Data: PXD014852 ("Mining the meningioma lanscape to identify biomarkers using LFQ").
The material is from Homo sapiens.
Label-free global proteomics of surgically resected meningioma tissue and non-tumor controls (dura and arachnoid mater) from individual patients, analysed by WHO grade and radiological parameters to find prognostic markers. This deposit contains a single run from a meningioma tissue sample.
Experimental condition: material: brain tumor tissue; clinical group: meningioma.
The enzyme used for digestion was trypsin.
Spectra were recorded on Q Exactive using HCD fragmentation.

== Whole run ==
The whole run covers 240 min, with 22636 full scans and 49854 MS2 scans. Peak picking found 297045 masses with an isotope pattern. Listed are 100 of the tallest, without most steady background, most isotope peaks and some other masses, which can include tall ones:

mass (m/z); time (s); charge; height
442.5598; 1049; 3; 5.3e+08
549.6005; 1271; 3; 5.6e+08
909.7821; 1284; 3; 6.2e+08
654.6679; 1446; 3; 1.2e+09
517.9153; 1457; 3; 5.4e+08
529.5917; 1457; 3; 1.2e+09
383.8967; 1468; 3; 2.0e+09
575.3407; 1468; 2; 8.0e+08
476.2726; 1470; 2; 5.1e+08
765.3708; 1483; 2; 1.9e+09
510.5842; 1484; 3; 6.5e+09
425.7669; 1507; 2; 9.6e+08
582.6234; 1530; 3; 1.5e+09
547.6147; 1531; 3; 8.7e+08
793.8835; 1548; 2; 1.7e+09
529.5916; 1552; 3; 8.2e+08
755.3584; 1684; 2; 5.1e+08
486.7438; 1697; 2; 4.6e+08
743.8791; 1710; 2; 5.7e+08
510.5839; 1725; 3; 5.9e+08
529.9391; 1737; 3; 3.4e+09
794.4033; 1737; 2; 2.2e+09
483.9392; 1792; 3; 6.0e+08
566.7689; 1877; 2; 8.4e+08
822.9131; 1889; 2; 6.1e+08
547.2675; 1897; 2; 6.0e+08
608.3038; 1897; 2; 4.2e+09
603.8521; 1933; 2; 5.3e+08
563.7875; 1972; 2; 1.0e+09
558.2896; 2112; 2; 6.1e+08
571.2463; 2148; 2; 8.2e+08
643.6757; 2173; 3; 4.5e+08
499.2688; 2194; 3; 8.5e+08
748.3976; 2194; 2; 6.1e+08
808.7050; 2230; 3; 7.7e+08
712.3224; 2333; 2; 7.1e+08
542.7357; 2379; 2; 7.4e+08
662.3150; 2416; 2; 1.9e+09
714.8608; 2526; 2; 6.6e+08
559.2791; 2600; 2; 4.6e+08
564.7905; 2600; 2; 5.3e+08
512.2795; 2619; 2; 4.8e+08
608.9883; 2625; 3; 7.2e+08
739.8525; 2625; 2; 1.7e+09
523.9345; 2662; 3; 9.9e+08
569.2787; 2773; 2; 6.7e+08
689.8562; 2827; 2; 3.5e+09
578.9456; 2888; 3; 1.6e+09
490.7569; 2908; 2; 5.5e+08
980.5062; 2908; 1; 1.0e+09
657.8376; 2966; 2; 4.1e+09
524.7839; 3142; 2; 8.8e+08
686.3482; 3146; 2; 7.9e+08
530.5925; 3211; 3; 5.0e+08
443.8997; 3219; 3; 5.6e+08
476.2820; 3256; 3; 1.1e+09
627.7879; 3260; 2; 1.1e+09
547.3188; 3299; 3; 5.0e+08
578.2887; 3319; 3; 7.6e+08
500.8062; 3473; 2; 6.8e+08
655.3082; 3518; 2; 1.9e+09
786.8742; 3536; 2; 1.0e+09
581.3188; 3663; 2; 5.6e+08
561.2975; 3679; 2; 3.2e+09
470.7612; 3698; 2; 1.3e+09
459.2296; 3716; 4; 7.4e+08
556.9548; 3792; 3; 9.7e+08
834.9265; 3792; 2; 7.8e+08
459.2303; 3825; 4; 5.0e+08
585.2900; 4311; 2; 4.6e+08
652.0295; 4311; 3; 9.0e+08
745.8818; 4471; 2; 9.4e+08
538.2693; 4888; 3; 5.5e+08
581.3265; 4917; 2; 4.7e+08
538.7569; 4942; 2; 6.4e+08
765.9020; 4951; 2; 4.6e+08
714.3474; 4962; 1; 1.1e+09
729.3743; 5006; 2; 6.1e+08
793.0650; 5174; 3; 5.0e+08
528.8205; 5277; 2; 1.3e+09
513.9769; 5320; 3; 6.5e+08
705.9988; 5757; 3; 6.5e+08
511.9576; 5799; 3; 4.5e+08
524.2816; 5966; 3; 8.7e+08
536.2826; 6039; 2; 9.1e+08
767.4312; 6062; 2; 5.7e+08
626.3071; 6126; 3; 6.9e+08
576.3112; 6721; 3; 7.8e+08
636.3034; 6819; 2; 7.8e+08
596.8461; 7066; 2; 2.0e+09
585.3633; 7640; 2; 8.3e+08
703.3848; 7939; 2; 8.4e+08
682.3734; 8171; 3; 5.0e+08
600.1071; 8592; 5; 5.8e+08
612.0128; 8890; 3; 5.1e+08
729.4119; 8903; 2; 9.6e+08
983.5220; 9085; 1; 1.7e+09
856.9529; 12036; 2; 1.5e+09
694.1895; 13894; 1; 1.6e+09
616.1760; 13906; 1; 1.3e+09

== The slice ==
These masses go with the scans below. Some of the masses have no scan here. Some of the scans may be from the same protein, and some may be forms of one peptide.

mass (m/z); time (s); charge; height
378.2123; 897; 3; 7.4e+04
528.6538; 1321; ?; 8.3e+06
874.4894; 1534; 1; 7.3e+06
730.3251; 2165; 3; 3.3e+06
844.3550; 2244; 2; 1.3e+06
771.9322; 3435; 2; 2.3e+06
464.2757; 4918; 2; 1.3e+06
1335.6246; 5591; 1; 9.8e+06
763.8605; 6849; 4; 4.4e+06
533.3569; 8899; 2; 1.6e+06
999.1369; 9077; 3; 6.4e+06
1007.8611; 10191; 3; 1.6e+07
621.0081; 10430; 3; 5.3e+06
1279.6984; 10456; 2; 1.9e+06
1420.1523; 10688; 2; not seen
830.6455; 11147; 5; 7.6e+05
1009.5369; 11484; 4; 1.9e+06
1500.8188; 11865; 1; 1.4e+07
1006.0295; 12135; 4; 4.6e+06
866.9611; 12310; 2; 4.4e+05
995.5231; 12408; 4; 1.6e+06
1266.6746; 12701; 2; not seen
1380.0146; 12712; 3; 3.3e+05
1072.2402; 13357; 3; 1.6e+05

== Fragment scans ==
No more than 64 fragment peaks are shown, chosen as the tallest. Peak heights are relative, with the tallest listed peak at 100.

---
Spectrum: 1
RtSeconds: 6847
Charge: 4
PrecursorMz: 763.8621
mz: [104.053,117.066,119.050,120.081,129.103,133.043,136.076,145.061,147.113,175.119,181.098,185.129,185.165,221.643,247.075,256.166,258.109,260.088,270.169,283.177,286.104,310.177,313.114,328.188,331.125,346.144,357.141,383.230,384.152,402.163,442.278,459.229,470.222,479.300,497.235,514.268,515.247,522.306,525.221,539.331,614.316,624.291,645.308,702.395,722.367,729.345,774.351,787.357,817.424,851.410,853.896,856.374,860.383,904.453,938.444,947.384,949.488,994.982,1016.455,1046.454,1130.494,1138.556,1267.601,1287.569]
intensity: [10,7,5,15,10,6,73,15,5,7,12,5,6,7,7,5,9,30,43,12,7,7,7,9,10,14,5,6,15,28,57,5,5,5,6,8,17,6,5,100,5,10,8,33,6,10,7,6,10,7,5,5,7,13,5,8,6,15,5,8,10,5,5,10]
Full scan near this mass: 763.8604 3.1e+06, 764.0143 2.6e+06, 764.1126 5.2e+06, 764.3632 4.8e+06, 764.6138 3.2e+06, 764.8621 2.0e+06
Peptide: no peptide assigned

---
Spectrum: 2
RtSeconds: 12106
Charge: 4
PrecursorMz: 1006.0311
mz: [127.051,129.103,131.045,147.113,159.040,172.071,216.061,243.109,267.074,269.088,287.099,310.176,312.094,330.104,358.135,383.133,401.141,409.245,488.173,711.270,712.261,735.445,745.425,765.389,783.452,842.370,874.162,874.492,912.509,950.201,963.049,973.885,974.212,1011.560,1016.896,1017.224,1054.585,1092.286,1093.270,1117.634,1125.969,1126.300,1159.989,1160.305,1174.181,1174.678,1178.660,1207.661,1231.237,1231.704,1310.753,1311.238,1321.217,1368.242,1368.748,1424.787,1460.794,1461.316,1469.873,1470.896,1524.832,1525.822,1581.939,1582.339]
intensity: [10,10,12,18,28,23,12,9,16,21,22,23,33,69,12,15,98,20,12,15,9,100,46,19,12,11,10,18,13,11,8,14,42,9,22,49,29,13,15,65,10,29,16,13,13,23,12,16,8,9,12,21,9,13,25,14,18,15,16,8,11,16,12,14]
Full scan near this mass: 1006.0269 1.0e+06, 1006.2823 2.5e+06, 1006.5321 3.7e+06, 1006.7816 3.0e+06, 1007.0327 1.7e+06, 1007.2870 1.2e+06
Peptide: [Carbamyl]-DGNASGTTLLEALDC[Carbamidomethyl]ILPPTRPTDKPLRLPLQDVYK, fairly high
Peak identities:
129.10: y_1-H2O+
131.05: a_1+
147.11: y_1+
159.04: b_1+
172.07: internal GN
216.06: b_2+
243.11: internal GNA
310.18: y_2+
312.09: b_3-H2O+
330.10: b_3+
383.13: b_4-H2O+
401.14: b_4+
409.25: y_3+
488.17: b_5+
735.45: y_12++
745.43: y_19+++
842.37: b_9-H2O+
874.16: y_22+++
874.49: y_22+++ iso1
912.51: y_23+++
950.20: y_24+++
973.89: y_25+++
974.21: y_25+++ iso1
1016.90: y_26+++
1017.22: y_26+++ iso1
1054.59: y_27+++
1092.29: y_28+++
1117.63: y_19++
1125.97: y_29+++
1126.30: y_29+++ iso1
1174.18: y_20++
1174.68: y_20++ iso1
1178.66: y_31+++
1207.66: y_32+++
1310.75: y_22++
1368.24: y_23++
1368.75: y_23++ iso1
1424.79: y_24++
1469.87: y_12+
1524.83: y_26++

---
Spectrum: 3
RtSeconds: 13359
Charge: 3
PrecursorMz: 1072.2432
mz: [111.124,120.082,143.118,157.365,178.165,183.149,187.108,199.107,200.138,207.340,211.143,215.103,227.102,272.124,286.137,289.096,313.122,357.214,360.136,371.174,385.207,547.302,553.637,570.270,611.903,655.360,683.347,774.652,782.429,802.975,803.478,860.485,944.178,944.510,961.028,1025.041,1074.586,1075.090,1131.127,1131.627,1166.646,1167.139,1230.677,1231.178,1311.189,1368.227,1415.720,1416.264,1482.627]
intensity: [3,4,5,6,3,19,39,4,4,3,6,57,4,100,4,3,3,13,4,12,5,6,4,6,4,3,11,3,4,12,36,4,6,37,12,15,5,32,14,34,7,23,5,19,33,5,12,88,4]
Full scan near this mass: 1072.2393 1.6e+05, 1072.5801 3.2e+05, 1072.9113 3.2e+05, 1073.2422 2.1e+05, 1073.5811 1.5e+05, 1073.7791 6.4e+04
Peptide: DVGLPLC[Carbamidomethyl]QALVEAEDGNPDRVLELLLPIR, fairly high
Peak identities:
187.11: a_2+
215.10: b_2+
272.12: b_3+
357.21: a_4+
360.14: internal C[Carbamidomethyl]QA
371.17: internal PLC[Carbamidomethyl]
385.21: b_4+
570.27: internal PLC[Carbamidomethyl]QA
802.98: y_14++
860.49: y_15++
1025.04: y_18++
1074.59: y_19++
1131.13: y_20++
1131.63: y_20++ iso1
1230.68: y_22++
1415.72: b_26++

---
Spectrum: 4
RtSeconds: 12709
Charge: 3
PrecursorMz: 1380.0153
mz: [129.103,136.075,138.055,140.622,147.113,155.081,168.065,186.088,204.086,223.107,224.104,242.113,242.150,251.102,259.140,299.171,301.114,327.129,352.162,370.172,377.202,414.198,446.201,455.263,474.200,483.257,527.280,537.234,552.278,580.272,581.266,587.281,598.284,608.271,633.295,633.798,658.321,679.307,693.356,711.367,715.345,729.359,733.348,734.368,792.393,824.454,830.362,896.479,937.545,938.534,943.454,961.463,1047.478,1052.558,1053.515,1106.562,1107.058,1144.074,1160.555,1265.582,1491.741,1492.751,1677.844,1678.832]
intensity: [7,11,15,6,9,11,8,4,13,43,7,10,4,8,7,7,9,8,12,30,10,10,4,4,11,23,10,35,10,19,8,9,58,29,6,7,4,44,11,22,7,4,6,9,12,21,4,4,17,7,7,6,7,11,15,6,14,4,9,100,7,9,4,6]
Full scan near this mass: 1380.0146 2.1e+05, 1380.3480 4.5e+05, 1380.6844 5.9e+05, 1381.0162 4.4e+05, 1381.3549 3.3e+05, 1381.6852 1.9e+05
Peptide: SYPGSQLDILIDQGKDDQFLLDGQLLPDNFIAAC[Carbamidomethyl]TEK, fairly high
Peak identities:
129.10: y_1-H2O+
136.08: Imm-Y
147.11: y_1+
155.08: internal PG
186.09: internal QG
223.11: a_2+
224.10: internal PGS-H2O
242.11: internal PGS
242.15: internal QL
251.10: b_2+
299.17: internal GQL
301.11: internal DQG
327.13: internal PDN
370.17: internal PGSQ
377.20: y_3+
414.20: internal IDQG
474.20: b_5-H2O+
483.26: internal PGSQL
537.23: y_4+
587.28: internal PDNFI
598.28: internal PGSQLD
608.27: y_5+
633.30: y_11++
633.80: y_11++ iso1
658.32: internal PDNFIA
679.31: y_6+
715.35: b_7-H2O+
733.35: b_7+
792.39: y_7+
830.36: b_8-H2O+
943.45: b_9-H2O+
961.46: b_9+
1265.58: y_11+
1491.74: y_13+
1492.75: y_13+ iso1

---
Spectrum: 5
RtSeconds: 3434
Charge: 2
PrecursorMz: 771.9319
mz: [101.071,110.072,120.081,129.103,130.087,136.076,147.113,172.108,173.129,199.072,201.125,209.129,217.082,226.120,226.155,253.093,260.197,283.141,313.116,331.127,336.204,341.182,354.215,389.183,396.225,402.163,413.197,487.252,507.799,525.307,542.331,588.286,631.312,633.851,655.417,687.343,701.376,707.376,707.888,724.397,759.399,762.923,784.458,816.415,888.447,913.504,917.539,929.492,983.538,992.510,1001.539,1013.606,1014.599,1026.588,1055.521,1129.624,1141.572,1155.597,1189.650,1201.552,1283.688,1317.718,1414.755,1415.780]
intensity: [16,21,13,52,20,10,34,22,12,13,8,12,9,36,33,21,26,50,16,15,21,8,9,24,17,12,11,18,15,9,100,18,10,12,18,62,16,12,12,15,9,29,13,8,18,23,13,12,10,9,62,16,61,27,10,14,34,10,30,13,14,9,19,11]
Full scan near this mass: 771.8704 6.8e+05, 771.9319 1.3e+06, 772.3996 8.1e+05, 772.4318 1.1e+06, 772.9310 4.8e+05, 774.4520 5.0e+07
Peptide: KPQYLEELPGQLK, high
Peak identities:
101.07: Imm-Q
129.10: y_1-H2O+
130.09: y_1-NH3+
136.08: Imm-Y
147.11: y_1+
209.13: b_2-NH3+
226.12: internal PQ
226.16: b_2+
260.20: y_2+
283.14: internal PGQ
336.20: b_3-H2O+
354.22: b_3+
389.18: internal PQY
396.23: internal LPGQ
525.31: y_5-NH3+
542.33: y_5+
631.31: internal PQYLE
655.42: y_6+
707.89: y_12++
759.40: b_6+
762.92: parent-H2O++
784.46: y_7+
888.45: b_7+
913.50: y_8+
983.54: b_8-H2O+
1001.54: b_8+
1026.59: y_9+
1155.60: b_10+
1189.65: y_10+
1317.72: y_11+
1414.76: y_12+

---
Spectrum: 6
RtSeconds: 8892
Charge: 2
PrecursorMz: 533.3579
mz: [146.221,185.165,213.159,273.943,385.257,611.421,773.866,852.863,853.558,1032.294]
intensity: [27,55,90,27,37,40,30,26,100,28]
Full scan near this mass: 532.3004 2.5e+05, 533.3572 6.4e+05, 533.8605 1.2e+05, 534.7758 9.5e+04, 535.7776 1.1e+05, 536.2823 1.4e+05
Peptide: VLELLLPIR, fairly high
Peak identities:
185.17: a_2+
213.16: b_2+
385.26: y_3+
611.42: y_5+
853.56: y_7+

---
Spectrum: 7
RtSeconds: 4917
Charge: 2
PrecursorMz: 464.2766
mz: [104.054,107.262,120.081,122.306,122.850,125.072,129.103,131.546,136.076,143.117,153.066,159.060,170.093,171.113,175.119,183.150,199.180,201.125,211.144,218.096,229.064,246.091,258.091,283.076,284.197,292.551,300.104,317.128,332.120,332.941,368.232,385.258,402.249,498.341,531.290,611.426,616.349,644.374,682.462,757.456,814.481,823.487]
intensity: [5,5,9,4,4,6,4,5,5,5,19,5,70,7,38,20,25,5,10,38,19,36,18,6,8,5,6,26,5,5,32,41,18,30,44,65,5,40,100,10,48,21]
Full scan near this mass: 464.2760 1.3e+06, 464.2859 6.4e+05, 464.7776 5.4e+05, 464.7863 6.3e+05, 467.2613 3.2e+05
Peptide: NMALLPIR, high
Peak identities:
104.05: Imm-M
175.12: y_1+
183.15: internal LP-CO
211.14: internal LP
218.10: a_2+
229.06: b_2-NH3+
246.09: b_2+
300.10: b_3-NH3+
317.13: b_3+
368.23: y_3-NH3+
385.26: y_3+
498.34: y_4+
611.43: y_5+
682.46: y_6+

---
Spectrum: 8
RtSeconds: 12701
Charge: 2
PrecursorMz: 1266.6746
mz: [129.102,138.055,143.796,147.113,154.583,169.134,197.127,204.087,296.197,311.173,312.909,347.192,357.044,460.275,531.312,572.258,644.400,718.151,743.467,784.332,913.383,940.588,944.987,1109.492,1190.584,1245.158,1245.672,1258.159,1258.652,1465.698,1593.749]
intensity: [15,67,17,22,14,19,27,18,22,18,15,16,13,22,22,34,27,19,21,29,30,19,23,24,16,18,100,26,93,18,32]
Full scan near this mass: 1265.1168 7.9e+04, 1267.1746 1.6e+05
Peptide: [Carbamyl]-AWRDPDEPVLLEEPVVLALAEK, medium
Peak identities:
129.10: y_1-H2O+
147.11: y_1+
296.20: internal PVV
347.19: y_3+
460.28: y_4+
531.31: y_5+
572.26: b_4+
644.40: y_6+
743.47: y_7+
784.33: b_6+
913.38: b_7+
944.99: b_16++
1109.49: b_9+
1258.16: parent-NH3++
1593.75: b_13+

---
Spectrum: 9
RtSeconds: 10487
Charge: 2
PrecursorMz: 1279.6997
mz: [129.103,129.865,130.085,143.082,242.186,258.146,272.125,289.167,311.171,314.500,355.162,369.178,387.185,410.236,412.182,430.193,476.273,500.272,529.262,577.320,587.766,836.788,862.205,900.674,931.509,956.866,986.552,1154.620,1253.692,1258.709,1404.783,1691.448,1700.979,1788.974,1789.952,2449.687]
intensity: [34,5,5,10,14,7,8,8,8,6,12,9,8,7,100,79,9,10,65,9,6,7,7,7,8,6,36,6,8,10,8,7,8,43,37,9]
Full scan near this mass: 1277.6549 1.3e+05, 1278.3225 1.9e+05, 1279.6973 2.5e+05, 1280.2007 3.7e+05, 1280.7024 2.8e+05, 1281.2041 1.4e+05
Peptide: [Carbamyl]-VETGVLKPGMVVTFAPVNVTTEVK, low
Peak identities:
129.10: y_1-H2O+
130.09: y_1-NH3+
143.08: b_1+
242.19: internal LK
258.15: internal TGV
272.13: b_2+
311.17: internal PVN
355.16: b_3-H2O+
387.19: internal ETGV
412.18: b_4-H2O+
430.19: b_4+
476.27: y_4+
529.26: b_5+
577.32: y_5+
986.55: y_9+
1154.62: b_11+
1253.69: b_12+
1404.78: y_13+

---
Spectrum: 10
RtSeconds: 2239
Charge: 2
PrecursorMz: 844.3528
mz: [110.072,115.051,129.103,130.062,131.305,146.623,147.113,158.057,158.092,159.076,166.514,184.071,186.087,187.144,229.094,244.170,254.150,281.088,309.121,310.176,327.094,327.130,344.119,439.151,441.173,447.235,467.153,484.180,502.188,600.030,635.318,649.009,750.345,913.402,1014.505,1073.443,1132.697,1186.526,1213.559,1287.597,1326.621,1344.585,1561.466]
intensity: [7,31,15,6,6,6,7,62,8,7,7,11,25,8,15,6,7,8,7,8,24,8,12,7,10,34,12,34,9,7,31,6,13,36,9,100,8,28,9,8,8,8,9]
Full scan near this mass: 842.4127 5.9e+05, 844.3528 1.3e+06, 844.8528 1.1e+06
Peptide: [Carbamyl]-NADGTIC[Carbamidomethyl]YDSTHYK, fairly high
Peak identities:
110.07: Imm-H
129.10: y_1-H2O+
130.06: a_1+
147.11: y_1+
158.06: b_1+
159.08: internal GT
229.09: b_2+
310.18: y_2+
327.09: b_3-NH3+
344.12: b_3+
441.17: internal DSTH
447.24: y_3+
484.18: b_5-H2O+
502.19: b_5+
635.32: y_5+
750.35: y_6+
913.40: y_7+
1073.44: y_8+
1186.53: y_9+
1344.59: y_11+

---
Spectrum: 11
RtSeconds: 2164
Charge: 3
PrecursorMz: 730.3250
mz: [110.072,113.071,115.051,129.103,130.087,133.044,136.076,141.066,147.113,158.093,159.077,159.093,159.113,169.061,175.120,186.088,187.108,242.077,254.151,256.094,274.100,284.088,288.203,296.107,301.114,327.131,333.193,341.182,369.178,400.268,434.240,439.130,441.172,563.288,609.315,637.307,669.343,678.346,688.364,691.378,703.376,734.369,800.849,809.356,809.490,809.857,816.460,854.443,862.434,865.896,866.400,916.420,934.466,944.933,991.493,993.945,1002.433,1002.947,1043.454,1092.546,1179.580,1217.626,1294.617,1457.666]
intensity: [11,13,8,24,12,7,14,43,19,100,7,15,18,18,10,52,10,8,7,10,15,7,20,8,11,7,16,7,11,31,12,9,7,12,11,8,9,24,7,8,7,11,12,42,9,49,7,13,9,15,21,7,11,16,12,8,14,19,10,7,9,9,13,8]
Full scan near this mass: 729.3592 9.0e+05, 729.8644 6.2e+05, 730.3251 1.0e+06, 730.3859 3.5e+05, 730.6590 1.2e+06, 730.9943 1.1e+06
Peptide: NADGTIC[Carbamidomethyl]YDSTHYKETWK, high
Peak identities:
110.07: Imm-H
129.10: y_1-H2O+
130.09: y_1-NH3+
133.04: Imm-C(cam)
136.08: Imm-Y
141.07: internal GT-H2O
147.11: y_1+
158.09: a_2+
159.08: internal GT
159.09: Imm-W
169.06: b_2-NH3+
186.09: b_2+
284.09: b_3-NH3+
301.11: b_3+
333.19: y_2+
434.24: y_3+
439.13: internal C[Carbamidomethyl]YD
441.17: b_5-H2O+
563.29: y_4+
691.38: y_5+
800.85: y_12-NH3++
809.36: y_12++
809.86: y_12++ iso1
854.44: y_6+
865.90: y_13++
866.40: y_13++ iso1
916.42: y_14++
944.93: y_15++
991.49: y_7+
1092.55: y_8+
1179.58: y_9+
1294.62: y_10+
1457.67: y_11+

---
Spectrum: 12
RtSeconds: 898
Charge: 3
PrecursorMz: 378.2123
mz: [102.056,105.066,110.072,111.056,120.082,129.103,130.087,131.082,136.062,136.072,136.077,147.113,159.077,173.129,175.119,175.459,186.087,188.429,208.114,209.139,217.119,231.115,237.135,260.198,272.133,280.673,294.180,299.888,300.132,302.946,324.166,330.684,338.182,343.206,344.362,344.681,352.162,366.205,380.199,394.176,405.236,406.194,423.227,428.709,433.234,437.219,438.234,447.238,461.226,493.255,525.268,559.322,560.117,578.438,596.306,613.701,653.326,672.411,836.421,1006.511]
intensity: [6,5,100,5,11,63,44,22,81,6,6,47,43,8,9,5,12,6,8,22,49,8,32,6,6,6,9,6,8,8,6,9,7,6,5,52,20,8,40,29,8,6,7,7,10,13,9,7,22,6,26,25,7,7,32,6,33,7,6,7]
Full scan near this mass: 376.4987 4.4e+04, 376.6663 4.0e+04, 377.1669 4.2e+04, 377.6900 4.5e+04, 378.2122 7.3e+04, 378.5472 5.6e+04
Peptide: HVSHLNANIK, high
Peak identities:
110.07: Imm-H
129.10: y_1-H2O+
130.09: y_1-NH3+
147.11: y_1+
186.09: internal NA
209.14: a_2+
231.12: b_4++
237.14: b_2+
260.20: y_2+
300.13: internal NAN
324.17: b_3+
338.18: internal SHL
344.68: b_6++
380.20: b_7++
405.24: y_7++
428.71: b_8-NH3++
433.23: a_4+
437.22: b_8++
461.23: b_4+
559.32: y_5+
672.41: y_6+

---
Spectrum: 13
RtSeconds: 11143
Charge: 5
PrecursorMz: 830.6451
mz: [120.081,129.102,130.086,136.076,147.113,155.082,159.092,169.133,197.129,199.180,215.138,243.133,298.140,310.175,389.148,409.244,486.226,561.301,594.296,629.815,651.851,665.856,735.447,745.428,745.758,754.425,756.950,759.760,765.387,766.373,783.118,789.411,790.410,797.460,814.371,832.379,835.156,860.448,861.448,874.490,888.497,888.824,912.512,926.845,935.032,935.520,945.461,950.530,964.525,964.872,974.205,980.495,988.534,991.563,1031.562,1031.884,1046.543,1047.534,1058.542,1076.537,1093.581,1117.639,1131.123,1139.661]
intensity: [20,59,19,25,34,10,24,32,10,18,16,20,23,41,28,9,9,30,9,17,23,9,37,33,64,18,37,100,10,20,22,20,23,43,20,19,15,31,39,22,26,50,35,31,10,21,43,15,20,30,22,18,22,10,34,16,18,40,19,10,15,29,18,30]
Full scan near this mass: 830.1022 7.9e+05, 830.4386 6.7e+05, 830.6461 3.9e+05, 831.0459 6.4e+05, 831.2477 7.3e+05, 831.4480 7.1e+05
Peptide: unknown

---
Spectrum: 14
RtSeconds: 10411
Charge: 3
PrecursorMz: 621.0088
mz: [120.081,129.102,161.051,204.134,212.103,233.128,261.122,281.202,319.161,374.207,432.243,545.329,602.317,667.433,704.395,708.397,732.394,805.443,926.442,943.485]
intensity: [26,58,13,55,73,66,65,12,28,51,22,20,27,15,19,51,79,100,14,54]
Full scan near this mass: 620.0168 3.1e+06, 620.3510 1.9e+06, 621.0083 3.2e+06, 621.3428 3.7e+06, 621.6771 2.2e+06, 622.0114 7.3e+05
Peptide: KLDLDFPNLPYLLDGK, high
Peak identities:
120.08: Imm-F
129.10: y_1-H2O+
204.13: y_2+
212.10: internal PN
233.13: internal PY-CO
261.12: internal PY
319.16: y_3+
374.21: internal LPY
432.24: y_4+
545.33: y_5+
602.32: internal PYLLD
704.40: a_6+
708.40: y_6+
732.39: b_6+
805.44: y_7+
943.49: b_8+

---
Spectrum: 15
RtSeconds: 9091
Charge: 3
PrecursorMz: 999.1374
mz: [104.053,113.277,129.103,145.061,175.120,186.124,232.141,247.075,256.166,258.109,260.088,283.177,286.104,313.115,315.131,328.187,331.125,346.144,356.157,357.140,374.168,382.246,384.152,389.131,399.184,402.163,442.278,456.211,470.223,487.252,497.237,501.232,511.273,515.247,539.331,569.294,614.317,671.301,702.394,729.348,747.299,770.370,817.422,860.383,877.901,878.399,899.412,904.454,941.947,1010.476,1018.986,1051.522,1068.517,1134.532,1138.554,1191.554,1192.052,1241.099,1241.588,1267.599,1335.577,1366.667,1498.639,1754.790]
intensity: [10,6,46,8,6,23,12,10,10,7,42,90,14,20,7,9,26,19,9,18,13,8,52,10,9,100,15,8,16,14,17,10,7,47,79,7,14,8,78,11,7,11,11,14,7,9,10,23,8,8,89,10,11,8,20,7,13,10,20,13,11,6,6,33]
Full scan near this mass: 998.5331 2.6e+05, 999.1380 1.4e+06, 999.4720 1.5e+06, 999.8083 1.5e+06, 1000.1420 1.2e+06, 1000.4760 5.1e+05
Peptide: SGDAAIVDMVPGKPMC[Carbamidomethyl]VESFSDYPPLGR, high
Peak identities:
104.05: Imm-M
145.06: b_2+
175.12: y_1+
186.12: internal GK
232.14: y_2+
247.08: internal DM
256.17: internal AAI
258.11: internal DAA
260.09: b_3+
283.18: internal PGK
313.12: b_4-H2O+
315.13: internal GDAA
328.19: internal IVD
331.13: b_4+
346.14: internal VDM
374.17: a_5+
382.25: internal VPGK
384.15: b_5-H2O+
389.13: internal PMC[Carbamidomethyl]
402.16: b_5+
442.28: y_4+
487.25: a_6+
497.24: b_6-H2O+
511.27: internal PGKPM
515.25: b_6+
539.33: y_5+
614.32: b_7+
671.30: internal PGKPMC[Carbamidomethyl]
702.39: y_6+
729.35: b_8+
817.42: y_7+
860.38: b_9+
877.90: y_15++
878.40: y_15++ iso1
904.45: y_8+
941.95: y_16++
1010.48: y_18-NH3++
1018.99: y_18++
1051.52: y_9+
1068.52: y_19++
1138.55: y_10+
1191.55: y_21++
1192.05: y_21++ iso1
1267.60: y_11+
1366.67: y_12+
1754.79: y_15+

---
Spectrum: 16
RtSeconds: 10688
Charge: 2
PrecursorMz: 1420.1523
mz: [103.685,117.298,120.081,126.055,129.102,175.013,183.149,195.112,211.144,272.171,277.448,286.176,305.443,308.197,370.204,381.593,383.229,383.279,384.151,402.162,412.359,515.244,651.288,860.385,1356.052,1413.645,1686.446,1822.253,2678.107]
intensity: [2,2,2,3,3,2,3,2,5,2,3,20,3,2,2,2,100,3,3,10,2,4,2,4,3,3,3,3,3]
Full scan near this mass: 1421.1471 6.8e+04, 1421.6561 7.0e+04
Against scan 15, this peptide measures about 156.10 Da lighter. Shared peaks include that scan's b_5+, b_6+ and b_9+. Shifted by that mass: scan 15's y_4+ to 286.18 (y_3+ here), y_5+ to 383.23 (y_4+ here).
Peptide: SGDAAIVDMVPGKPMC[Carbamidomethyl]VESFSDYPPLG, low
Peak identities:
120.08: Imm-F
183.15: internal PL-CO
195.11: internal PP
211.14: internal PL
286.18: y_3+
308.20: internal PPL
383.23: y_4+
384.15: b_5-H2O+
402.16: b_5+
515.24: b_6+
860.39: b_9+

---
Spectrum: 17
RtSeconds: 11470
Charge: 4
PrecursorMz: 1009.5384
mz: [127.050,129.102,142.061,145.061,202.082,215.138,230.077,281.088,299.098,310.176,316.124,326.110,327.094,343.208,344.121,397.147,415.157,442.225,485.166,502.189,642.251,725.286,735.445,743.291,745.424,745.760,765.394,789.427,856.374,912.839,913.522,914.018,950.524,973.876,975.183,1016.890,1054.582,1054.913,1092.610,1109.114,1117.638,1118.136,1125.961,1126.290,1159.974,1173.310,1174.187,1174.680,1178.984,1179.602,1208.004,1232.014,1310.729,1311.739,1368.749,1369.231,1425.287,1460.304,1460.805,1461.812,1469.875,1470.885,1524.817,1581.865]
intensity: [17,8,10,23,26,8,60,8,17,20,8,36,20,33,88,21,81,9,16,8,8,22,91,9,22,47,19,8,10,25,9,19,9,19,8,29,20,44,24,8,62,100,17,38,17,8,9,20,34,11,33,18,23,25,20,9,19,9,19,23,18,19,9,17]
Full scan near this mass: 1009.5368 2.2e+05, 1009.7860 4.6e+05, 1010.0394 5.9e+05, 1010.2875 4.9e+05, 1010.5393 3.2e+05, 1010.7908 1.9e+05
Peptide: [Carbamidomethyl]-DGNASGTTLLEALDC[Carbamidomethyl]ILPPTRPTDKPLRLPLQDVYK, very low
Peak identities:
129.10: y_1-H2O+
145.06: a_1+
202.08: a_2+
215.14: internal TL
230.08: b_2+
310.18: y_2+
316.12: a_3+
326.11: b_3-H2O+
327.09: b_3-NH3+
344.12: b_3+
397.15: b_4-H2O+
415.16: b_4+
485.17: b_5-NH3+
502.19: b_5+
642.25: b_7-H2O+
735.45: y_12++
743.29: b_8-H2O+
745.42: y_19+++
745.76: y_19+++ iso1
856.37: b_9-H2O+
973.88: y_25+++
1016.89: y_26+++
1054.58: y_27+++
1054.91: y_27+++ iso1
1109.11: y_19-NH3++
1117.64: y_19++
1118.14: y_19++ iso1
1125.96: y_29+++
1126.29: y_29+++ iso1
1174.19: y_20++
1174.68: y_20++ iso1
1310.73: y_22++
1460.30: y_25++
1460.81: y_25++ iso1
1469.88: y_12+
1470.89: y_12+ iso1
1524.82: y_26++

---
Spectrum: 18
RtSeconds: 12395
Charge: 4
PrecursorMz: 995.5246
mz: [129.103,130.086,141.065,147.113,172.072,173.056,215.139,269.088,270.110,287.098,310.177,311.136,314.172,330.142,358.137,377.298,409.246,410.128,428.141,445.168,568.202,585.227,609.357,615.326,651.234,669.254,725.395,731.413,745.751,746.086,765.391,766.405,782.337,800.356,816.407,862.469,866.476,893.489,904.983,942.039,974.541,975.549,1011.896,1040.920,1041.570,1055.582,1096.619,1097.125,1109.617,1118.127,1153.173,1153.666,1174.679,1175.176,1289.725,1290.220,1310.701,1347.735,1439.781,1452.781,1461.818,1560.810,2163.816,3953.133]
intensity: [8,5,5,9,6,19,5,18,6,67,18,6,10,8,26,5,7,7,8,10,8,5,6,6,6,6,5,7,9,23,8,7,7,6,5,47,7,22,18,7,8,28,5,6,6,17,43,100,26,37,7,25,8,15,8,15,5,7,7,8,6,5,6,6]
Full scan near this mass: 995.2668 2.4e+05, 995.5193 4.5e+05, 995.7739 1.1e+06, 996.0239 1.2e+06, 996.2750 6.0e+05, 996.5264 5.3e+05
Against scan 2, this peptide measures about 42.03 Da lighter. Shared peaks include scan 2's y_1+, y_2+ and y_3+.
Peptide: DGNASGTTLLEALDC[Carbamidomethyl]ILPPTRPTDKPLR[Deamidated]LPLQDVYK, medium
Peak identities:
129.10: y_1-H2O+
130.09: y_1-NH3+
147.11: y_1+
172.07: internal GN
173.06: b_2+
215.14: internal TL
269.09: b_3-H2O+
287.10: b_3+
310.18: y_2+
314.17: internal LEA
330.14: a_4+
358.14: b_4+
409.25: y_3+
428.14: b_5-NH3+
445.17: b_5+
585.23: b_7-H2O+
745.75: y_19+++
746.09: y_19+++ iso1
862.47: y_7+
975.55: y_8+
1109.62: y_19-NH3++
1118.13: y_19++
1174.68: y_20++
1175.18: y_20++ iso1

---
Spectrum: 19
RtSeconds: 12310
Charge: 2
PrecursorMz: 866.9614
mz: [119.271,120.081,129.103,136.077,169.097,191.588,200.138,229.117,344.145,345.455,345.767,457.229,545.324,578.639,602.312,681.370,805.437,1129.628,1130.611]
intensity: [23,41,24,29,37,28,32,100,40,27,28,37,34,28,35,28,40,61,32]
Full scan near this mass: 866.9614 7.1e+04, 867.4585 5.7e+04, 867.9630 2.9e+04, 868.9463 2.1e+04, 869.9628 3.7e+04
Peptide: LDLDFPNLPYLLDGK, fairly high
Peak identities:
120.08: Imm-F
129.10: y_1-H2O+
136.08: Imm-Y
229.12: b_2+
344.15: internal DLD
457.23: b_4+
545.32: y_5+
805.44: y_7+
1129.63: y_10+

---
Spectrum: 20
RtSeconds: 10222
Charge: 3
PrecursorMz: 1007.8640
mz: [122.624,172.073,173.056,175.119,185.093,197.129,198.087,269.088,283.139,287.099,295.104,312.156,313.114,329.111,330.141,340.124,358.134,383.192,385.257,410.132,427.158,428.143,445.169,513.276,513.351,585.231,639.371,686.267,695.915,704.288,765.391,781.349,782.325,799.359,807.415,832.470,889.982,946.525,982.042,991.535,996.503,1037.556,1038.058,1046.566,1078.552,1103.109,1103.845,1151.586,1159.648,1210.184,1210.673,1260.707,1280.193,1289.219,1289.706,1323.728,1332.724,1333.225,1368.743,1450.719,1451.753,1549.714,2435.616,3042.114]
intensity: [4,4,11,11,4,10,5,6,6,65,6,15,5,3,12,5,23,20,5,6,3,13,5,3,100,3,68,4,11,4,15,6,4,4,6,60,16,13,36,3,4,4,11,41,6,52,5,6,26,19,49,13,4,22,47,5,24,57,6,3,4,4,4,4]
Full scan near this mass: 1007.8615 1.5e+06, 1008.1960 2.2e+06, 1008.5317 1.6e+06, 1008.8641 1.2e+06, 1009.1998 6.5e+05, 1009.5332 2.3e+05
Peptide: DGNASGTTLLEALDC[Carbamidomethyl]ILPPTRPTDKPLR, high
Peak identities:
172.07: internal GN
173.06: b_2+
175.12: y_1+
269.09: b_3-H2O+
287.10: b_3+
330.14: a_4+
340.12: b_4-H2O+
358.13: b_4+
385.26: y_3+
427.16: b_5-H2O+
428.14: b_5-NH3+
445.17: b_5+
513.35: y_4+
585.23: b_7-H2O+
639.37: y_11++
695.92: y_12++
704.29: b_8+
799.36: b_9-H2O+
832.47: y_14++
889.98: y_15++
946.53: y_16++
982.04: y_17++
1037.56: y_18-H2O++
1038.06: y_18-NH3++
1046.57: y_18++
1103.11: y_19++
1159.65: y_20++
1210.18: y_21++
1260.71: y_22++
1280.19: y_23-H2O++
1289.22: y_23++
1323.73: y_24-H2O++
1332.72: y_24++
1333.23: y_24++ iso1

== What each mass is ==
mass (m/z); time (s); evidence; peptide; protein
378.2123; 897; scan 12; HVSHLNANIK; NDUFA9
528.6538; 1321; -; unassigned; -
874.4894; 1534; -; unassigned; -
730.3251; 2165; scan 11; NADGTIC[Carbamidomethyl]YDSTHYKETWK; AKR1A1
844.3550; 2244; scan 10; [Carbamyl]-NADGTIC[Carbamidomethyl]YDSTHYK; AKR1A1
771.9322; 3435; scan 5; KPQYLEELPGQLK; GSTM3
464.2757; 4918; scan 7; NMALLPIR; ARPC3
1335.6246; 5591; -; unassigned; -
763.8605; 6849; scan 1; unassigned; -
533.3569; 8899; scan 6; VLELLLPIR; TTC38
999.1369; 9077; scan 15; SGDAAIVDMVPGKPMC[Carbamidomethyl]VESFSDYPPLGR; EEF1A1 (or a close relative)
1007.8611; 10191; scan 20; DGNASGTTLLEALDC[Carbamidomethyl]ILPPTRPTDKPLR; EEF1A1 (or a close relative)
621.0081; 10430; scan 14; KLDLDFPNLPYLLDGK; GSTM3
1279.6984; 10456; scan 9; [Carbamyl]-VETGVLKPGMVVTFAPVNVTTEVK (only a guess); EEF1A1 (or a close relative), if the peptide is right
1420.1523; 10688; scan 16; SGDAAIVDMVPGKPMC[Carbamidomethyl]VESFSDYPPLG (uncertain); EEF1A1 (or a close relative), if the peptide is right
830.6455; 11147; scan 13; unassigned; -
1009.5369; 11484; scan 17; [Carbamidomethyl]-DGNASGTTLLEALDC[Carbamidomethyl]ILPPTRPTDKPLRLPLQDVYK (only a guess); EEF1A1 (or a close relative), if the peptide is right
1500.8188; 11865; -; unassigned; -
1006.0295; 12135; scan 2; [Carbamyl]-DGNASGTTLLEALDC[Carbamidomethyl]ILPPTRPTDKPLRLPLQDVYK; EEF1A1 (or a close relative)
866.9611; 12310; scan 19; LDLDFPNLPYLLDGK; GSTM3
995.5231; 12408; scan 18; DGNASGTTLLEALDC[Carbamidomethyl]ILPPTRPTDKPLR[Deamidated]LPLQDVYK (uncertain); EEF1A1 (or a close relative), if the peptide is right
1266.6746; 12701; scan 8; [Carbamyl]-AWRDPDEPVLLEEPVVLALAEK (uncertain); AKR1A1, if the peptide is right
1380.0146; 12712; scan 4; SYPGSQLDILIDQGKDDQFLLDGQLLPDNFIAAC[Carbamidomethyl]TEK; ESD
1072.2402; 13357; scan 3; DVGLPLC[Carbamidomethyl]QALVEAEDGNPDRVLELLLPIR; TTC38

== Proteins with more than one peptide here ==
- Scans 2, 15 and 20: 3 peptides of Elongation factor 1-alpha 1 (EEF1A1, P68104). These scans cover residues 220-255 and 396-423 of its 462 residues. Each could also come from a close relative. Scans 9, 16, 17 and 18 may belong here too.
- Scans 3 and 6: 2 peptides of Tetratricopeptide repeat protein 38 (TTC38, Q5R3I4). These scans cover residues 374-402 of its 469 residues.
- Scans 5, 14 and 19: 3 peptides of Glutathione S-transferase Mu 3 (GSTM3, P21266). These scans cover residues 56-71 and 128-140 of its 225 residues.
- Scans 10 and 11: 2 peptides of Aldo-keto reductase family 1 member A1 (AKR1A1, P14550). These scans cover residues 128-145 of its 325 residues. Scan 8 may belong here too.